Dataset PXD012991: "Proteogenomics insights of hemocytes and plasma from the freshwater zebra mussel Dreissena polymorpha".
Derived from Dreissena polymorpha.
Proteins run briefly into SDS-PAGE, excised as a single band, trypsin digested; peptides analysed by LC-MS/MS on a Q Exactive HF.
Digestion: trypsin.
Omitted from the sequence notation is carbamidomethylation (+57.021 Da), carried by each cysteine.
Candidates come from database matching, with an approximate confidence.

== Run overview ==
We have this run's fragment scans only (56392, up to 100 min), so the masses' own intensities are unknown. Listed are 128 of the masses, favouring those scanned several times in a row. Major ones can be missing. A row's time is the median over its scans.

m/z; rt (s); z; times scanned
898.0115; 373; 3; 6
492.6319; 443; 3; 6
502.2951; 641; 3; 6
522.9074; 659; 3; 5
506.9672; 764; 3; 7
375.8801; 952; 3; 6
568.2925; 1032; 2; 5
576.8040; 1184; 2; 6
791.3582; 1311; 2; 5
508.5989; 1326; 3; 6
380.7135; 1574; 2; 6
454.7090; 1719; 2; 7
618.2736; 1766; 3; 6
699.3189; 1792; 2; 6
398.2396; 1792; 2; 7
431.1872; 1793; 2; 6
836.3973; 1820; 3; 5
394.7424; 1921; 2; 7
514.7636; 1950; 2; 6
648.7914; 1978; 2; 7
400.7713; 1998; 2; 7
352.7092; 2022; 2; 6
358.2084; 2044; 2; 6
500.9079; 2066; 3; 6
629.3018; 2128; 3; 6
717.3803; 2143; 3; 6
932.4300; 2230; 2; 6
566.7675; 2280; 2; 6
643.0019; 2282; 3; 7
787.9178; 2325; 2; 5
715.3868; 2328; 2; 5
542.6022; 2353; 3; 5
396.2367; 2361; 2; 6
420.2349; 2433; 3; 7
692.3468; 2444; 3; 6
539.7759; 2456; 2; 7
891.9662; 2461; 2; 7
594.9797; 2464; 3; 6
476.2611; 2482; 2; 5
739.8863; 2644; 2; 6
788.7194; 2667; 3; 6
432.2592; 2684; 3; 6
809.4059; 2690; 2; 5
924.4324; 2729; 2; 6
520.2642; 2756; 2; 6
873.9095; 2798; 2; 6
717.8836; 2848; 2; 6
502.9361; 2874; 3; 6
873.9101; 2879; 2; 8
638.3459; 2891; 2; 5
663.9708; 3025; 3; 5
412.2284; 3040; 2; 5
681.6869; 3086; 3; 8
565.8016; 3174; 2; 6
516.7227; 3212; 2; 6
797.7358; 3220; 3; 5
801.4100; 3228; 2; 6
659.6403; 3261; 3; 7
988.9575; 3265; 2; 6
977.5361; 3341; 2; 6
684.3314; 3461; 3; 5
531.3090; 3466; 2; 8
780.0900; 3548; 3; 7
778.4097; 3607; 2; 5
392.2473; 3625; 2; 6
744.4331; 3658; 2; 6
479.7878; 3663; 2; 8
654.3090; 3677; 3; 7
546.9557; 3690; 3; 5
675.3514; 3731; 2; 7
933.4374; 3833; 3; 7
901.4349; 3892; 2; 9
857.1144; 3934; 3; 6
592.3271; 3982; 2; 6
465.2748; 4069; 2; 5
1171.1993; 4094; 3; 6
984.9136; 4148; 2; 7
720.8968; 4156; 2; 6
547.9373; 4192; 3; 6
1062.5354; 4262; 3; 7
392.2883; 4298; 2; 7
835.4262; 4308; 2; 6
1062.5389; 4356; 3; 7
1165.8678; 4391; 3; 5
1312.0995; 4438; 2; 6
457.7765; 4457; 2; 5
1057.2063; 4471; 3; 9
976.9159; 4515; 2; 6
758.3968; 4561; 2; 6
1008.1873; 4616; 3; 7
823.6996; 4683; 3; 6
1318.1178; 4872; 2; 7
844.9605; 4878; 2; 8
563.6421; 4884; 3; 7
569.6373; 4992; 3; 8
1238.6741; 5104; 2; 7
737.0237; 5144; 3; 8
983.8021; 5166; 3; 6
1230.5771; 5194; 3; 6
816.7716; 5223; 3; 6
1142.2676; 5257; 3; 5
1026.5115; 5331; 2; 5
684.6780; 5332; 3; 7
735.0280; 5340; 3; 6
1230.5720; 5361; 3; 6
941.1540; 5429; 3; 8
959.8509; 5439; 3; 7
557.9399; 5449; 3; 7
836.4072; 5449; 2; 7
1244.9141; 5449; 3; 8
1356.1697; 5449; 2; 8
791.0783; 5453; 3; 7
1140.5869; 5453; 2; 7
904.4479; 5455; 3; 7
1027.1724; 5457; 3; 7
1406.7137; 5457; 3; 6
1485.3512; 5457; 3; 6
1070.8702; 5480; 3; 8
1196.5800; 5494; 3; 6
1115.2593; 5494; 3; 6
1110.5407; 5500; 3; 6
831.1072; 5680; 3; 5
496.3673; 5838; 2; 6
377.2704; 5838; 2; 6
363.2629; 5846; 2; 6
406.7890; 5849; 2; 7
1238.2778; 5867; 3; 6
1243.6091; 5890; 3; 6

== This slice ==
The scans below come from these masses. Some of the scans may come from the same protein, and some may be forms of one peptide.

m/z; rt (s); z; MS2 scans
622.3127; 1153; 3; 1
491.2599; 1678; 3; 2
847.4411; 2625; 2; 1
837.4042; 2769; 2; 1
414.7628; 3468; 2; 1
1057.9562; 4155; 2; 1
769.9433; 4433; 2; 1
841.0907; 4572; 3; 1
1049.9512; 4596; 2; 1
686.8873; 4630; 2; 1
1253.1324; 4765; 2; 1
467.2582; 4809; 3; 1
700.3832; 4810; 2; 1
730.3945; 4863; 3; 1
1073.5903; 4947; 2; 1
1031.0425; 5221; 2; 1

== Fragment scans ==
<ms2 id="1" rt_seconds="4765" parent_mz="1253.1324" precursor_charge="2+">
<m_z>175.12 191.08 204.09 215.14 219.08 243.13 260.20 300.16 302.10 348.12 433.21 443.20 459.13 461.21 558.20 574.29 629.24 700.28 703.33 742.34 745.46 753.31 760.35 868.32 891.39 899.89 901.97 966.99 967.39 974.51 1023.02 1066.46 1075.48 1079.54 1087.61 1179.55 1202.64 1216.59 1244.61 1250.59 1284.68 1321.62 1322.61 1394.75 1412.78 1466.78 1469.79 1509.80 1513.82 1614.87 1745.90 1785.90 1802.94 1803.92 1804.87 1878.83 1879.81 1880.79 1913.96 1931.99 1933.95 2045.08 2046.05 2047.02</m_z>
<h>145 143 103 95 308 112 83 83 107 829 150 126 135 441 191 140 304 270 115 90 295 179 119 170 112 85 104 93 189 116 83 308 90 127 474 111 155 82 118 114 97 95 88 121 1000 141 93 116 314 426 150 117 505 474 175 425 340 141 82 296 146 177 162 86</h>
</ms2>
Match: SMEILEGMTTPLDLNDRESLLK (0.99)
Source protein: T-complex protein 1 subunit delta (DPMN_101754, A0A9D4LKH8)
Ion assignments: 1412.78 -> y(12), 348.12 -> b(3), 1802.94 -> y(16), 1087.61 -> y(9), 461.21 -> b(4), 1614.87 -> y(14), 1513.82 -> y(13), 219.08 -> b(2), 1931.99 -> y(17), 745.46 -> y(6), 1202.64 -> y(10), 433.21 -> a(4), 1745.90 -> y(15), 191.08 -> a(2), 574.29 -> b(5), 443.20 -> b(4)-H2O, 760.35 -> b(7), 1244.61 -> prec-NH3++, 1785.90 -> y(16)-NH3, 703.33 -> b(6), 243.13 -> internal-EI, 891.39 -> b(8), 901.97 -> y(16)++, 215.14 -> internal-EI-CO, 742.34 -> b(7)-H2O, 1075.48 -> b(10)-H2O, 260.20 -> y(2), 300.16 -> internal-LEG, 1913.96 -> y(17)-H2O

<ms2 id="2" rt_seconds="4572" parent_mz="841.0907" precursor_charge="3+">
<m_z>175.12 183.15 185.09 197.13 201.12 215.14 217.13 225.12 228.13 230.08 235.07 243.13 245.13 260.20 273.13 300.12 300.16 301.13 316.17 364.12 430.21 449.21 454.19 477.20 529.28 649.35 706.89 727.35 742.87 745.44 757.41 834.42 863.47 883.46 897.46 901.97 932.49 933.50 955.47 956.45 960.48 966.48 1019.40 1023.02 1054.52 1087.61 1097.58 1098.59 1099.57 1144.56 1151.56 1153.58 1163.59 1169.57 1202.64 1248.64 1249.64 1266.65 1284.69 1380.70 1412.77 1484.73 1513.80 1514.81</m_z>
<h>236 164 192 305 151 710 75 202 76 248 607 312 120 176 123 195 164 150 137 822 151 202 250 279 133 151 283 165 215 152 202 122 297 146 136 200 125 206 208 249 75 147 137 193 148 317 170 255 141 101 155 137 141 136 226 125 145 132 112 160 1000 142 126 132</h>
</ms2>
Relative to scan 1, the neutral mass is about 16.00 Da heavier. Shared peaks include scan 1's y(2), y(6), y(9), y(10), y(12), y(13) and y(16)++. Moved by the same mass: scan 1's b(2) to 235.07, b(3) to 364.12, b(4) to 477.20.
Match: SM[Oxidation]EILEGMTTPLDLNDRESLLK (0.99)
Source protein: T-complex protein 1 subunit delta (DPMN_101754, A0A9D4LKH8)
Ion assignments: 1412.77 -> y(12), 364.12 -> b(3), 235.07 -> b(2), 1087.61 -> y(9), 706.89 -> y(12)++, 477.20 -> b(4), 1202.64 -> y(10), 449.21 -> a(4), 757.41 -> y(13)++, 901.97 -> y(16)++, 300.12 -> b(3)-CH4SO, 1023.02 -> y(18)++, 260.20 -> y(2), 300.16 -> internal-LEG, 745.44 -> y(6), 649.35 -> y(11)-H2O++, 966.48 -> y(17)++, 1514.81 -> y(13) 13C, 1513.80 -> y(13)

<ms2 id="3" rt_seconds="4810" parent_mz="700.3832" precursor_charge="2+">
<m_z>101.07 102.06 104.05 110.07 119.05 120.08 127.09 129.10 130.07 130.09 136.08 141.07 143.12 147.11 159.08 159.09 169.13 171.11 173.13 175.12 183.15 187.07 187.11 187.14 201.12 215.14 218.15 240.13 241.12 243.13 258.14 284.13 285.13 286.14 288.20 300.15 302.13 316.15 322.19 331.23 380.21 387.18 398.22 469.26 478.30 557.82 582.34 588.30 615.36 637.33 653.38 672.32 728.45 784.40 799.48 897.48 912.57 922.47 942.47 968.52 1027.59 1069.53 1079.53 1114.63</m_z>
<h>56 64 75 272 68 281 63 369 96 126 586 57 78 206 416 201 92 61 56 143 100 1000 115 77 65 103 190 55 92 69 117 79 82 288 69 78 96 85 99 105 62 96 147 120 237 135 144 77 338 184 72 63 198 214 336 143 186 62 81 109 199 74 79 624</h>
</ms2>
Match: DAVSDLALHFLAK (0.99)
Source protein: T-complex protein 1 subunit delta (DPMN_101754, A0A9D4LKH8)
Ion assignments: 187.07 -> b(2), 1114.63 -> y(10), 159.08 -> a(2), 129.10 -> y(1)-H2O, 615.36 -> y(5), 799.48 -> y(7), 286.14 -> b(3), 120.08 -> immonium F, 110.07 -> immonium H, 478.30 -> y(4), 147.11 -> y(1), 1027.59 -> y(9), 728.45 -> y(6), 218.15 -> y(2), 912.57 -> y(8), 398.22 -> internal-LHF, 557.82 -> y(10)++, 130.09 -> y(1)-NH3, 469.26 -> internal-ALHF, 258.14 -> a(3), 187.11 -> internal-VS, 331.23 -> y(3), 322.19 -> internal-ALH, 302.13 -> internal-VSD, 387.18 -> internal-SDLA, 316.15 -> internal-SDL, 284.13 -> internal-VSD-H2O, 143.12 -> internal-AV-CO, 300.15 -> internal-DLA, 1069.53 -> b(10), 201.12 -> y(2)-NH3, 672.32 -> b(7), 922.47 -> b(9), 171.11 -> internal-AV

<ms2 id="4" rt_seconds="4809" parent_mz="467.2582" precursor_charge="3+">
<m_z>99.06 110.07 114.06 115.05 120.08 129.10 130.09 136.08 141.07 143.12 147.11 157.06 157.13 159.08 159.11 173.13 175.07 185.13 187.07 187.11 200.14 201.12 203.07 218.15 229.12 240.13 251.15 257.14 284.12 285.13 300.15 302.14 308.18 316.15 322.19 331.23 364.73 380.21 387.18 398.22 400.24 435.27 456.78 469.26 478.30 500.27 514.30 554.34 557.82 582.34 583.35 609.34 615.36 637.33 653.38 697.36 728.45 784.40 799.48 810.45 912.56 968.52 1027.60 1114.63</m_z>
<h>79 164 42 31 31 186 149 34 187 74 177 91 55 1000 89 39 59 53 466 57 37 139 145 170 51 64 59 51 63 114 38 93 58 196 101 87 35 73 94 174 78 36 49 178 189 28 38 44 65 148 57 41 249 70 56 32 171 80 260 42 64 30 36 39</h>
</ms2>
Same neutral mass as scan 3, at another charge and at about the same time. The peaks in common include that scan's y(4), y(5), y(6), y(7), y(8), y(9), y(10) and y(10)++.
Match: DAVSDLALHFLAK (0.99)
Source protein: T-complex protein 1 subunit delta (DPMN_101754, A0A9D4LKH8)
Ion assignments: 159.08 -> a(2), 187.07 -> b(2), 799.48 -> y(7), 615.36 -> y(5), 316.15 -> internal-SDL, 478.30 -> y(4), 129.10 -> y(1)-H2O, 469.26 -> internal-ALHF, 147.11 -> y(1), 398.22 -> internal-LHF, 728.45 -> y(6), 218.15 -> y(2), 110.07 -> immonium H, 130.09 -> y(1)-NH3, 203.07 -> internal-SD, 201.12 -> y(2)-NH3, 285.13 -> internal-HF, 322.19 -> internal-ALH, 387.18 -> internal-SDLA, 302.14 -> internal-VSD, 159.11 -> internal-VS-CO, 331.23 -> y(3), 400.24 -> y(7)++, 557.82 -> y(10)++, 912.56 -> y(8), 284.12 -> internal-VSD-H2O, 251.15 -> internal-LH, 175.07 -> internal-SD-CO, 308.18 -> y(5)++, 187.11 -> internal-VS, 157.13 -> internal-LA-CO, 185.13 -> internal-LA, 257.14 -> internal-HF-CO, 229.12 -> internal-DL, 456.78 -> y(8)++, 1114.63 -> y(10), 300.15 -> internal-DLA, 514.30 -> y(9)++, 200.14 -> y(2)-H2O, 1027.60 -> y(9), 364.73 -> y(6)++, 120.08 -> immonium F

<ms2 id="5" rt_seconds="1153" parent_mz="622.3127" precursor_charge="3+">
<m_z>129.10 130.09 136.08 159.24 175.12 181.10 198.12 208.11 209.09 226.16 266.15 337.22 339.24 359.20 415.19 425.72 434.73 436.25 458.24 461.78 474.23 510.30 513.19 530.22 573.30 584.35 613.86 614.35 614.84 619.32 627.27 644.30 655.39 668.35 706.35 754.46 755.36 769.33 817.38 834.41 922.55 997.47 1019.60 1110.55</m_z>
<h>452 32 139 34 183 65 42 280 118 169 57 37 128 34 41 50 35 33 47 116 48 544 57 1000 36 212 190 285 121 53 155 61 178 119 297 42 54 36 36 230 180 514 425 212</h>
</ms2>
Match: REEDPKIYQSNTTQR (0.99)
Source protein: DDHD domain-containing protein (DPMN_015769, A0A9D4NDG2)
Ion assignments: 530.22 -> b(4), 997.47 -> y(8), 706.35 -> y(6), 834.41 -> y(7), 1110.55 -> y(9), 175.12 -> y(1), 226.16 -> internal-PK, 627.27 -> b(5), 136.08 -> immonium Y, 339.24 -> internal-PKI, 668.35 -> y(11)++, 513.19 -> b(4)-NH3, 755.36 -> b(6), 619.32 -> y(5), 425.72 -> b(7)-H2O++, 415.19 -> b(3), 817.38 -> y(7)-NH3, 434.73 -> b(7)++
Apparently also in the isolation window: QPPPAVAPKPSR (2+, m/z 622.86): 359.20 -> y(3), 584.35 -> y(5), 655.39 -> y(6), 754.46 -> y(7), 922.55 -> y(9), 1019.60 -> y(10)

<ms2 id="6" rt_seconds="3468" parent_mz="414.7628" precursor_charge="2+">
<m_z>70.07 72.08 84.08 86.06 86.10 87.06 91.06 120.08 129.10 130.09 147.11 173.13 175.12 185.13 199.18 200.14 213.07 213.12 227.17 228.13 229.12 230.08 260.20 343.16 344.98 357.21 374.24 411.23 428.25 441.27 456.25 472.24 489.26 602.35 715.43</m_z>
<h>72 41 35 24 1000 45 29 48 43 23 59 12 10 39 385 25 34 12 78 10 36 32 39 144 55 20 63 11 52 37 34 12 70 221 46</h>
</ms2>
Match: LLLDNLK (0.98)
Source protein: DDHD domain-containing protein (DPMN_015769, A0A9D4NDG2)
Ion assignments: 86.10 -> immonium L/I, 199.18 -> a(2), 602.35 -> y(5), 343.16 -> internal-LDN, 227.17 -> b(2), 489.26 -> y(4), 374.24 -> y(3), 147.11 -> y(1), 715.43 -> y(6), 87.06 -> immonium N, 129.10 -> y(1)-H2O, 260.20 -> y(2), 229.12 -> internal-LD, 84.08 -> immonium K-NH3, 456.25 -> internal-LLDN, 230.08 -> internal-DN, 200.14 -> internal-NL-CO, 130.09 -> y(1)-NH3, 357.21 -> y(3)-NH3, 472.24 -> y(4)-NH3, 228.13 -> internal-NL

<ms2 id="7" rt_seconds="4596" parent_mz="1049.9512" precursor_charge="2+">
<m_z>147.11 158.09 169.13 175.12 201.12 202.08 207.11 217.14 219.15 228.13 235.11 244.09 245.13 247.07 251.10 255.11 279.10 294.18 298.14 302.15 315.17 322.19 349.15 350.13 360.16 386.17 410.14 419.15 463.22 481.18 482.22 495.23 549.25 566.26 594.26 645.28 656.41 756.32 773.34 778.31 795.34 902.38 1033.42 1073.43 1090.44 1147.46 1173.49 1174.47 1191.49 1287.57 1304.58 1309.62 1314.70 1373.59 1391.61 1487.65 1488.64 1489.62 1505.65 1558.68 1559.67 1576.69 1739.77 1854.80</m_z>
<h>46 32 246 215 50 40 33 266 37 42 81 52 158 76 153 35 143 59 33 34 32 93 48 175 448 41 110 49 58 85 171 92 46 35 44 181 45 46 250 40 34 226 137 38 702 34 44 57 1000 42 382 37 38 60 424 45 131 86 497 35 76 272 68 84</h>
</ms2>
Match: LMDYANSLTGMEQYCFR (0.99)
Source protein: T-complex protein 1 subunit delta (DPMN_101754, A0A9D4LKH8)
Ion assignments: 1191.49 -> y(9), 1090.44 -> y(8), 1505.65 -> y(12), 360.16 -> b(3), 1391.61 -> y(11), 1304.58 -> y(10), 1576.69 -> y(13), 217.14 -> a(2), 773.34 -> y(5), 902.38 -> y(6), 175.12 -> y(1), 645.28 -> y(4), 350.13 -> internal-DYA, 482.22 -> y(3), 245.13 -> b(2), 251.10 -> internal-DY-CO, 279.10 -> internal-DY, 1033.42 -> y(7), 410.14 -> internal-MDY, 322.19 -> y(2), 481.18 -> internal-MDYA, 235.11 -> internal-YA, 1559.67 -> y(13)-NH3, 247.07 -> internal-MD, 1373.59 -> y(11)-H2O, 1174.47 -> y(9)-NH3, 201.12 -> internal-SL, 349.15 -> internal-YAN, 756.32 -> y(5)-NH3, 1487.65 -> y(12)-H2O, 594.26 -> b(5), 1173.49 -> y(9)-H2O, 202.08 -> internal-NS, 778.31 -> b(7)-NH3, 1073.43 -> y(8)-NH3, 1558.68 -> y(13)-H2O, 207.11 -> internal-YA-CO, 158.09 -> y(1)-NH3, 315.17 -> internal-NSL

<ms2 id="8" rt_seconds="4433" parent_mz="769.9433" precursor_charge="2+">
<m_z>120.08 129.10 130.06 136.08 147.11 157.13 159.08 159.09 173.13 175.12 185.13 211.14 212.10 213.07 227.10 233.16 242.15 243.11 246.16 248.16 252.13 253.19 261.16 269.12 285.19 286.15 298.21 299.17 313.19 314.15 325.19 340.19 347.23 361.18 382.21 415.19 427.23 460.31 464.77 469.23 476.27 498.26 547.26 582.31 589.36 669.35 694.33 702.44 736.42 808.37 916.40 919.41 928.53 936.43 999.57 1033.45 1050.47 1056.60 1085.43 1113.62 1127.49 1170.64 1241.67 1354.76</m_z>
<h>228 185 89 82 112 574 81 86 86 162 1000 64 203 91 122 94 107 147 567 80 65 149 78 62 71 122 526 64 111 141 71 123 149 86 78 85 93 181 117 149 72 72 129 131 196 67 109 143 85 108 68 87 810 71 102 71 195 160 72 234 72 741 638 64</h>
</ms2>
Match: ALIAGGGAPEIELSLK (0.99)
Source protein: T-complex protein 1 subunit delta (DPMN_101754, A0A9D4LKH8)
Ion assignments: 185.13 -> b(2), 928.53 -> y(8), 1170.64 -> y(12), 1241.67 -> y(13), 157.13 -> a(2), 298.21 -> b(3), 1113.62 -> y(11), 589.36 -> y(5), 129.10 -> y(1)-H2O, 460.31 -> y(4), 1056.60 -> y(10), 347.23 -> y(3), 243.11 -> internal-AGGG, 702.44 -> y(6), 582.31 -> internal-PEIEL, 340.19 -> internal-PEI, 227.10 -> internal-PE, 464.77 -> y(8)++, 147.11 -> y(1), 242.15 -> internal-IAG, 999.57 -> y(9), 669.35 -> internal-PEIELS, 299.17 -> internal-IAGG, 1354.76 -> y(14)

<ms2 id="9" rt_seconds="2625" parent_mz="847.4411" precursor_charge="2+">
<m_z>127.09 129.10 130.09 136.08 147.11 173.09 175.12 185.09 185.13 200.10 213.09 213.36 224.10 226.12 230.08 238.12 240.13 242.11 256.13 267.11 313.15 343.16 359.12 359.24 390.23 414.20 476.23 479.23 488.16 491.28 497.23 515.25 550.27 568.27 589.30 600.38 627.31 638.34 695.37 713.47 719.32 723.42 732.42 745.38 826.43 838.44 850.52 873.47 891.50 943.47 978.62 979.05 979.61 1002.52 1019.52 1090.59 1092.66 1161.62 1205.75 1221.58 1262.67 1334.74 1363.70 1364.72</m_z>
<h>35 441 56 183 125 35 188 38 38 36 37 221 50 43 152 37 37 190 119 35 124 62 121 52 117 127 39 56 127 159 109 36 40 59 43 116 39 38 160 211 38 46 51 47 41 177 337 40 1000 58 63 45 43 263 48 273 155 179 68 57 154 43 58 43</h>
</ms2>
Match: ASTATTAAQPVGFTSGVK (0.99)
Source protein: Non-canonical purine NTP phosphatase/PRRC1 domain-containing protein (DPMN_114781, A0A9D4QST9)
Ion assignments: 891.50 -> y(9), 129.10 -> y(1)-H2O, 1090.59 -> y(11), 1002.52 -> y(10)-NH3, 242.11 -> b(3)-H2O, 1161.62 -> y(12), 838.44 -> prec-H2O++, 695.37 -> y(7), 491.28 -> y(5), 1262.67 -> y(13), 414.20 -> b(5)-H2O, 147.11 -> y(1), 313.15 -> b(4)-H2O, 390.23 -> y(4), 130.09 -> y(1)-NH3, 226.12 -> internal-QP, 589.30 -> internal-PVGFTS, 200.10 -> internal-AQ, 515.25 -> b(6)-H2O, 173.09 -> internal-TA

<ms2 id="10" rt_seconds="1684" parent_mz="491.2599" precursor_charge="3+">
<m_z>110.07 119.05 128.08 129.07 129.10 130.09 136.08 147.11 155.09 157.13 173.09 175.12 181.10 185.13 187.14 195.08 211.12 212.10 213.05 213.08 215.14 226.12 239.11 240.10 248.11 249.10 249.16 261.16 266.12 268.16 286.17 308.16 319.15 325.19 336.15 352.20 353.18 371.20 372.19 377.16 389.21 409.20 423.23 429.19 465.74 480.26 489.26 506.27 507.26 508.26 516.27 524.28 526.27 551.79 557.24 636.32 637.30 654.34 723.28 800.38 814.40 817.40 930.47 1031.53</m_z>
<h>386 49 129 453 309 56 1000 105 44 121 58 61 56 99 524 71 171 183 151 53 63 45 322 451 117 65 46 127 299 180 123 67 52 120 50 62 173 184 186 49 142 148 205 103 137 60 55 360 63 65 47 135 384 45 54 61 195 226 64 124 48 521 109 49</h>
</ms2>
Match: unknown

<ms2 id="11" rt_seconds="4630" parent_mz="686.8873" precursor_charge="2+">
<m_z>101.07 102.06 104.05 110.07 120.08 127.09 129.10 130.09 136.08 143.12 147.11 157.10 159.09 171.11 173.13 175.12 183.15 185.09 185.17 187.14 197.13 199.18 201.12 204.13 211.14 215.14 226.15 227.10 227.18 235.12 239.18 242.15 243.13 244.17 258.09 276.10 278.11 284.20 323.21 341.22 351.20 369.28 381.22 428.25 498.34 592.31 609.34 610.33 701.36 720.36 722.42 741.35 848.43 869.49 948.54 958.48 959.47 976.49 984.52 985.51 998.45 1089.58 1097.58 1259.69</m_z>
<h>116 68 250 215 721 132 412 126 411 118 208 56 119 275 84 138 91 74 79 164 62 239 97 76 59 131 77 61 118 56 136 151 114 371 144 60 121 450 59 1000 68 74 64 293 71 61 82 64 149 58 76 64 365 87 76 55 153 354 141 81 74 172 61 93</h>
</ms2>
Match: IGLIQFCISPPK (0.99)
Source protein: T-complex protein 1 subunit delta (DPMN_101754, A0A9D4LKH8)
Ion assignments: 341.22 -> y(3), 120.08 -> immonium F, 284.20 -> b(3), 129.10 -> y(1)-H2O, 244.17 -> y(2), 848.43 -> y(7), 976.49 -> y(8), 428.25 -> y(4), 171.11 -> b(2), 199.18 -> internal-LI-CO, 147.11 -> y(1), 1089.58 -> y(9), 959.47 -> y(8)-NH3, 242.15 -> internal-IQ, 701.36 -> y(6), 130.09 -> y(1)-NH3, 143.12 -> a(2), 227.18 -> internal-LI, 101.07 -> immonium Q, 201.12 -> internal-IS, 173.13 -> internal-IS-CO, 226.15 -> y(2)-H2O, 185.09 -> internal-SP, 323.21 -> y(3)-H2O, 157.10 -> internal-SP-CO, 958.48 -> y(8)-H2O
Apparently also in the isolation window: GSMLDFLLDHPK (2+, m/z 686.85): 276.10 -> b(3), 381.22 -> y(3), 609.34 -> y(5), 722.42 -> y(6), 869.49 -> y(7), 984.52 -> y(8)

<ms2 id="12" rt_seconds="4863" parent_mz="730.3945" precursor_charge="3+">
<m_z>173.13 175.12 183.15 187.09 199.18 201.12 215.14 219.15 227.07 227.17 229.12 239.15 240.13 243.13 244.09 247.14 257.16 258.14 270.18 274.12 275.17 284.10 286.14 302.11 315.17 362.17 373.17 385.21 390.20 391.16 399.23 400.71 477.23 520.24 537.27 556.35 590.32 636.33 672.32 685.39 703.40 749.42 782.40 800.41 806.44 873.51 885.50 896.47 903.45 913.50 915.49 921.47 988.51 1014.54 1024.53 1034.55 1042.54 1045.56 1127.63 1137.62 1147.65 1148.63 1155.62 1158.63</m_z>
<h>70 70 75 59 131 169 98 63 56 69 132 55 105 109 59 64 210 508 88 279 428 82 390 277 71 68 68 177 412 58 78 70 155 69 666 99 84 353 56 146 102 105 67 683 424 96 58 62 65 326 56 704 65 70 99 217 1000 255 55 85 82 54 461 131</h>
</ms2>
Match: KLGGTVEDIELIDGLVFDQK (0.99)
Source protein: T-complex protein 1 subunit delta (DPMN_101754, A0A9D4LKH8)
Ion assignments: 1042.54 -> b(10), 921.47 -> y(8), 800.41 -> b(8), 537.27 -> y(4), 258.14 -> y(2)-NH3, 1155.62 -> b(11), 275.17 -> y(2), 806.44 -> y(7), 390.20 -> y(3), 286.14 -> internal-IDG, 636.33 -> y(5), 913.50 -> b(9), 1034.55 -> y(9), 257.16 -> y(2)-H2O, 385.21 -> internal-DGLV, 201.12 -> internal-TV, 685.39 -> b(7), 229.12 -> internal-VE, 199.18 -> internal-LI-CO, 243.13 -> internal-IE, 749.42 -> y(6), 1024.53 -> b(10)-H2O, 556.35 -> b(6), 215.14 -> internal-IE-CO, 270.18 -> internal-GLV, 1137.62 -> b(11)-H2O, 1147.65 -> y(10), 399.23 -> internal-LIDG, 315.17 -> internal-GGTV, 173.13 -> internal-TV-CO, 400.71 -> b(8)++, 227.17 -> internal-LI, 520.24 -> y(4)-NH3, 373.17 -> y(3)-NH3, 362.17 -> internal-VFD, 782.40 -> b(8)-H2O, 903.45 -> y(8)-H2O, 247.14 -> internal-VF, 219.15 -> internal-VF-CO, 896.47 -> b(9)-NH3, 187.09 -> y(3)-NH3++, 244.09 -> internal-DQ, 391.16 -> internal-FDQ, 1127.63 -> a(11)

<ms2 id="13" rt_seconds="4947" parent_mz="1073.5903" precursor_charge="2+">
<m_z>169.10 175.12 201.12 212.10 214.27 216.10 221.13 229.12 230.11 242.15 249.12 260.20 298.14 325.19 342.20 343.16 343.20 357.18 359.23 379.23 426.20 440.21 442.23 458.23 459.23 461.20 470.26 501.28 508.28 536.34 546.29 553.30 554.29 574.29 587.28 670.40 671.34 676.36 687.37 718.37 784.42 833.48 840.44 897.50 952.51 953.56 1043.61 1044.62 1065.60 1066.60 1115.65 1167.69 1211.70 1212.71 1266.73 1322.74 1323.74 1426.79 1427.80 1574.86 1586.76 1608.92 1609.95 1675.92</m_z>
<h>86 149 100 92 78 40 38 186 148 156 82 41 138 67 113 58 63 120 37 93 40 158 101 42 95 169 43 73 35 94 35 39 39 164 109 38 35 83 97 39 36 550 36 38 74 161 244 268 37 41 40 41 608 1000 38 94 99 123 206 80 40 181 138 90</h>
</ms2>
Match: IDLQTFSQPAPIPAEYILK via the M+2 peak (0.99)
Source protein: Non-canonical purine NTP phosphatase/PRRC1 domain-containing protein (DPMN_114781, A0A9D4QST9)
Ion assignments: 1212.71 -> y(11) 13C, 1211.70 -> y(11), 833.48 -> y(7), 1044.62 -> y(9) 13C, 1043.61 -> y(9), 229.12 -> b(2), 461.20 -> internal-PAEY, 574.29 -> internal-PAEYI, 298.14 -> internal-PAE, 1426.79 -> y(13), 357.18 -> internal-DLQ, 342.20 -> b(3), 201.12 -> a(2), 1323.74 -> y(12)-NH3 13C, 687.37 -> internal-PAEYIL, 536.34 -> y(4), 1322.74 -> y(12)-NH3, 379.23 -> internal-PAPI, 325.19 -> internal-LQT-H2O, 343.20 -> internal-LQT, 470.26 -> b(4), 458.23 -> internal-DLQT, 260.20 -> y(2), 718.37 -> b(6), 554.29 -> b(5)-H2O 13C, 553.30 -> b(5)-H2O, 671.34 -> internal-PIPAEY, 508.28 -> internal-PIPAE

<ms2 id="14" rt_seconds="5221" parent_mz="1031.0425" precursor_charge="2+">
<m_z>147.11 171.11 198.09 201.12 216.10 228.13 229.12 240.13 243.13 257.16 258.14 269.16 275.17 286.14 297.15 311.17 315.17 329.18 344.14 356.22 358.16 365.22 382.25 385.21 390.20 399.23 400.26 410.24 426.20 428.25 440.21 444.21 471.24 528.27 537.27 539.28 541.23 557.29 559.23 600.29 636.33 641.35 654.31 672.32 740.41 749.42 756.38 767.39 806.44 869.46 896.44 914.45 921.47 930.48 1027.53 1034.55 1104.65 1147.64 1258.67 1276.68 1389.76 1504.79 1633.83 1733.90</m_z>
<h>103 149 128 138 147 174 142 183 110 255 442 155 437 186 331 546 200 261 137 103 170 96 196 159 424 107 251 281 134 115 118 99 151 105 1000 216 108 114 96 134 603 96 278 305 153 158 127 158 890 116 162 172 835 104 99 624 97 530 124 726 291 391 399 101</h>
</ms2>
Relative to scan 12, the neutral mass is about 128.09 Da lighter. Shared peaks include that scan's y(3), y(4), y(5), y(6), y(7), y(8), y(9) and y(10). Shifted by that mass: scan 12's b(6) to 428.25 (b(5) here), b(7) to 557.29 (b(6) here), b(8) to 672.32 (b(7) here), b(10) to 914.45 (b(9) here), b(11) to 1027.53 (b(10) here).
Match: LGGTVEDIELIDGLVFDQK (0.99)
Source protein: T-complex protein 1 subunit delta (DPMN_101754, A0A9D4LKH8)
Ion assignments: 537.27 -> y(4), 806.44 -> y(7), 921.47 -> y(8), 1276.68 -> y(11), 1034.55 -> y(9), 636.33 -> y(5), 311.17 -> b(4)-H2O, 1147.64 -> y(10), 258.14 -> y(2)-NH3, 275.17 -> y(2), 390.20 -> y(3), 1633.83 -> y(14), 1504.79 -> y(13), 672.32 -> b(7), 1389.76 -> y(12), 410.24 -> b(5)-H2O, 654.31 -> b(7)-H2O, 329.18 -> b(4), 257.16 -> y(2)-H2O, 400.26 -> a(5), 539.28 -> b(6)-H2O, 315.17 -> internal-GGTV, 286.14 -> internal-IDG, 228.13 -> b(3), 914.45 -> b(9), 358.16 -> internal-EDI, 896.44 -> b(9)-H2O, 385.21 -> internal-DGLV, 749.42 -> y(6), 767.39 -> b(8)-H2O, 471.24 -> internal-DIEL, 171.11 -> b(2), 216.10 -> internal-GGT, 229.12 -> internal-VE, 201.12 -> internal-TV, 344.14 -> internal-VED, 198.09 -> internal-GGT-H2O, 1258.67 -> y(11)-H2O, 428.25 -> b(5), 557.29 -> b(6), 243.13 -> internal-IE, 399.23 -> internal-LIDG, 147.11 -> y(1), 356.22 -> internal-IEL, 1027.53 -> b(10)

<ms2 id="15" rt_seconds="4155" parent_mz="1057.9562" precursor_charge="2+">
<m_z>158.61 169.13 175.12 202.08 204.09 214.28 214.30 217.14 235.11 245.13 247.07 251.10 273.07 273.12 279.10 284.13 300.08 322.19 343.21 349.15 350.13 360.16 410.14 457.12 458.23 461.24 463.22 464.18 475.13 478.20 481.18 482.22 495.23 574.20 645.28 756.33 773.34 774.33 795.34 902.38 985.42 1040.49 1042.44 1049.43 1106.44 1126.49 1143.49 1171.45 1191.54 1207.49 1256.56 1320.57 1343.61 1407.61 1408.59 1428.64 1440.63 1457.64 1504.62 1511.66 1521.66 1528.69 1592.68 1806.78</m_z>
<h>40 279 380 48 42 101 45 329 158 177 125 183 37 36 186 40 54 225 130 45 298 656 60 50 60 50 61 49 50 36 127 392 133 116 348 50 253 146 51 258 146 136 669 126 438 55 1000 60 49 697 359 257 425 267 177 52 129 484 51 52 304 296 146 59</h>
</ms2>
Compared with scan 7, the neutral mass is about 16.01 Da heavier. Shared peaks include that scan's b(2), b(3), y(1), y(2), y(3), y(4), y(5) and y(6). Shifted by that mass: that scan's y(7) to 1049.43, y(8) to 1106.44, y(9) to 1207.49, y(10) to 1320.57, y(11) to 1407.61.
Match: LMDYANSLTGM[Oxidation]EQYCFR (0.99)
Source protein: T-complex protein 1 subunit delta (DPMN_101754, A0A9D4LKH8)
Ion assignments: 1143.49 -> y(9)-CH4SO, 1207.49 -> y(9), 1042.44 -> y(8)-CH4SO, 360.16 -> b(3), 1457.64 -> y(12)-CH4SO, 1106.44 -> y(8), 1343.61 -> y(11)-CH4SO, 482.22 -> y(3), 175.12 -> y(1), 645.28 -> y(4), 217.14 -> a(2), 1521.66 -> y(12), 350.13 -> internal-DYA, 1528.69 -> y(13)-CH4SO, 1407.61 -> y(11), 902.38 -> y(6), 1320.57 -> y(10), 773.34 -> y(5), 322.19 -> y(2), 279.10 -> internal-DY, 251.10 -> internal-DY-CO, 245.13 -> b(2), 235.11 -> internal-YA, 985.42 -> y(7)-CH4SO, 1592.68 -> y(13), 1049.43 -> y(7), 247.07 -> internal-MD, 410.14 -> internal-MDY, 1806.78 -> y(15)-CH4SO, 1504.62 -> y(12)-NH3, 795.34 -> b(7), 464.18 -> internal-DYAN, 202.08 -> internal-NS, 349.15 -> internal-YAN, 273.12 -> internal-ANS

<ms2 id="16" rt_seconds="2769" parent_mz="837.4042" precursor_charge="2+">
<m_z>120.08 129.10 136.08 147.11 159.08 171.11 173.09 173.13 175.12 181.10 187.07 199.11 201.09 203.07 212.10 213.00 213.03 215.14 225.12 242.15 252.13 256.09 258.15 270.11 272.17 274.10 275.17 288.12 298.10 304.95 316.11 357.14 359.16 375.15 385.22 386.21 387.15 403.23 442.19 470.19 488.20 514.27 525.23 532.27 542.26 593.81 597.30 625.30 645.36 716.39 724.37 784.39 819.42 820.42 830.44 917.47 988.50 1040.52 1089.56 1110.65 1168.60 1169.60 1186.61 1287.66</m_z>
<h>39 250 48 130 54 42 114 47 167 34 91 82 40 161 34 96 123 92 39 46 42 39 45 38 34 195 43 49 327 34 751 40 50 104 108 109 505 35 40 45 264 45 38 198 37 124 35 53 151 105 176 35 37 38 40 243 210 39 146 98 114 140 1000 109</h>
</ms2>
Match: [Acetyl]-ASDATPTASNALEQQK (0.99)
Source protein: Uncharacterized protein (DPMN_190471, A0A9D4ID56)
Ion assignments: 1186.61 -> y(11), 316.11 -> b(3), 387.15 -> b(4), 298.10 -> b(3)-H2O, 488.20 -> b(5), 129.10 -> y(1)-H2O, 917.47 -> y(8), 988.50 -> y(9), 532.27 -> y(4), 274.10 -> internal-SDA, 203.07 -> internal-SD, 645.36 -> y(5), 1089.56 -> y(10), 1169.60 -> y(11)-NH3, 147.11 -> y(1), 593.81 -> y(11)++, 1168.60 -> y(11)-H2O, 173.09 -> a(2), 386.21 -> y(3)-NH3, 1287.66 -> y(12), 385.22 -> y(3)-H2O, 716.39 -> y(6), 375.15 -> internal-SDAT, 187.07 -> internal-DA, 199.11 -> internal-TP, 159.08 -> internal-AS, 359.16 -> a(4), 288.12 -> a(3), 514.27 -> y(4)-H2O, 470.19 -> b(5)-H2O, 258.15 -> y(2)-NH3, 275.17 -> y(2), 171.11 -> internal-TP-CO, 830.44 -> y(7), 201.09 -> b(2), 256.09 -> internal-SDA-H2O, 403.23 -> y(3), 181.10 -> internal-TP-H2O

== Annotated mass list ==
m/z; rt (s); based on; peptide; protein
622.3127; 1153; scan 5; REEDPKIYQSNTTQR; DDHD domain-containing protein (A0A9D4NDG2)
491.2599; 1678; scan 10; unlabelled; -
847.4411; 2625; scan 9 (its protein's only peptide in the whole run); ASTATTAAQPVGFTSGVK; Non-canonical purine NTP phosphatase/PRRC1 domain-containing protein (A0A9D4QST9) (rests on one peptide)
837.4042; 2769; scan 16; [Acetyl]-ASDATPTASNALEQQK; Uncharacterized protein (A0A9D4ID56)
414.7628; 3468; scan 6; LLLDNLK; DDHD domain-containing protein (A0A9D4NDG2)
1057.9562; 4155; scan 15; LMDYANSLTGM[Oxidation]EQYCFR; T-complex protein 1 subunit delta (A0A9D4LKH8)
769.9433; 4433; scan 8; ALIAGGGAPEIELSLK; T-complex protein 1 subunit delta (A0A9D4LKH8)
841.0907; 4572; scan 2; SM[Oxidation]EILEGMTTPLDLNDRESLLK; T-complex protein 1 subunit delta (A0A9D4LKH8)
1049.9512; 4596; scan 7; LMDYANSLTGMEQYCFR; T-complex protein 1 subunit delta (A0A9D4LKH8)
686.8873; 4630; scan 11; IGLIQFCISPPK; T-complex protein 1 subunit delta (A0A9D4LKH8)
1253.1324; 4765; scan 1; SMEILEGMTTPLDLNDRESLLK; T-complex protein 1 subunit delta (A0A9D4LKH8)
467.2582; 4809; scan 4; DAVSDLALHFLAK; T-complex protein 1 subunit delta (A0A9D4LKH8)
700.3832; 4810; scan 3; DAVSDLALHFLAK; T-complex protein 1 subunit delta (A0A9D4LKH8)
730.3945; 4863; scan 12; KLGGTVEDIELIDGLVFDQK; T-complex protein 1 subunit delta (A0A9D4LKH8)
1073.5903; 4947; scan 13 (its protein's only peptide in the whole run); IDLQTFSQPAPIPAEYILK via the M+2 peak; Non-canonical purine NTP phosphatase/PRRC1 domain-containing protein (A0A9D4QST9) (rests on one peptide)
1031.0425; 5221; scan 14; LGGTVEDIELIDGLVFDQK; T-complex protein 1 subunit delta (A0A9D4LKH8)

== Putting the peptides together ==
- Scans 1, 2, 3, 4, 7, 8, 11, 12, 14 and 15: 7 peptides of T-complex protein 1 subunit delta (DPMN_101754, A0A9D4LKH8). These scans cover residues 240-261, 309-328, 343-354, 404-416 and 516-548 of its 635 residues.
- Scans 5 and 6: 2 peptides of DDHD domain-containing protein (DPMN_015769, A0A9D4NDG2). These scans cover residues 155-169 and 1387-1393 of its 1393 residues.
- Scans 9 and 13: 2 peptides of Non-canonical purine NTP phosphatase/PRRC1 domain-containing protein (DPMN_114781, A0A9D4QST9). These scans cover residues 226-243 and 294-312 of its 382 residues.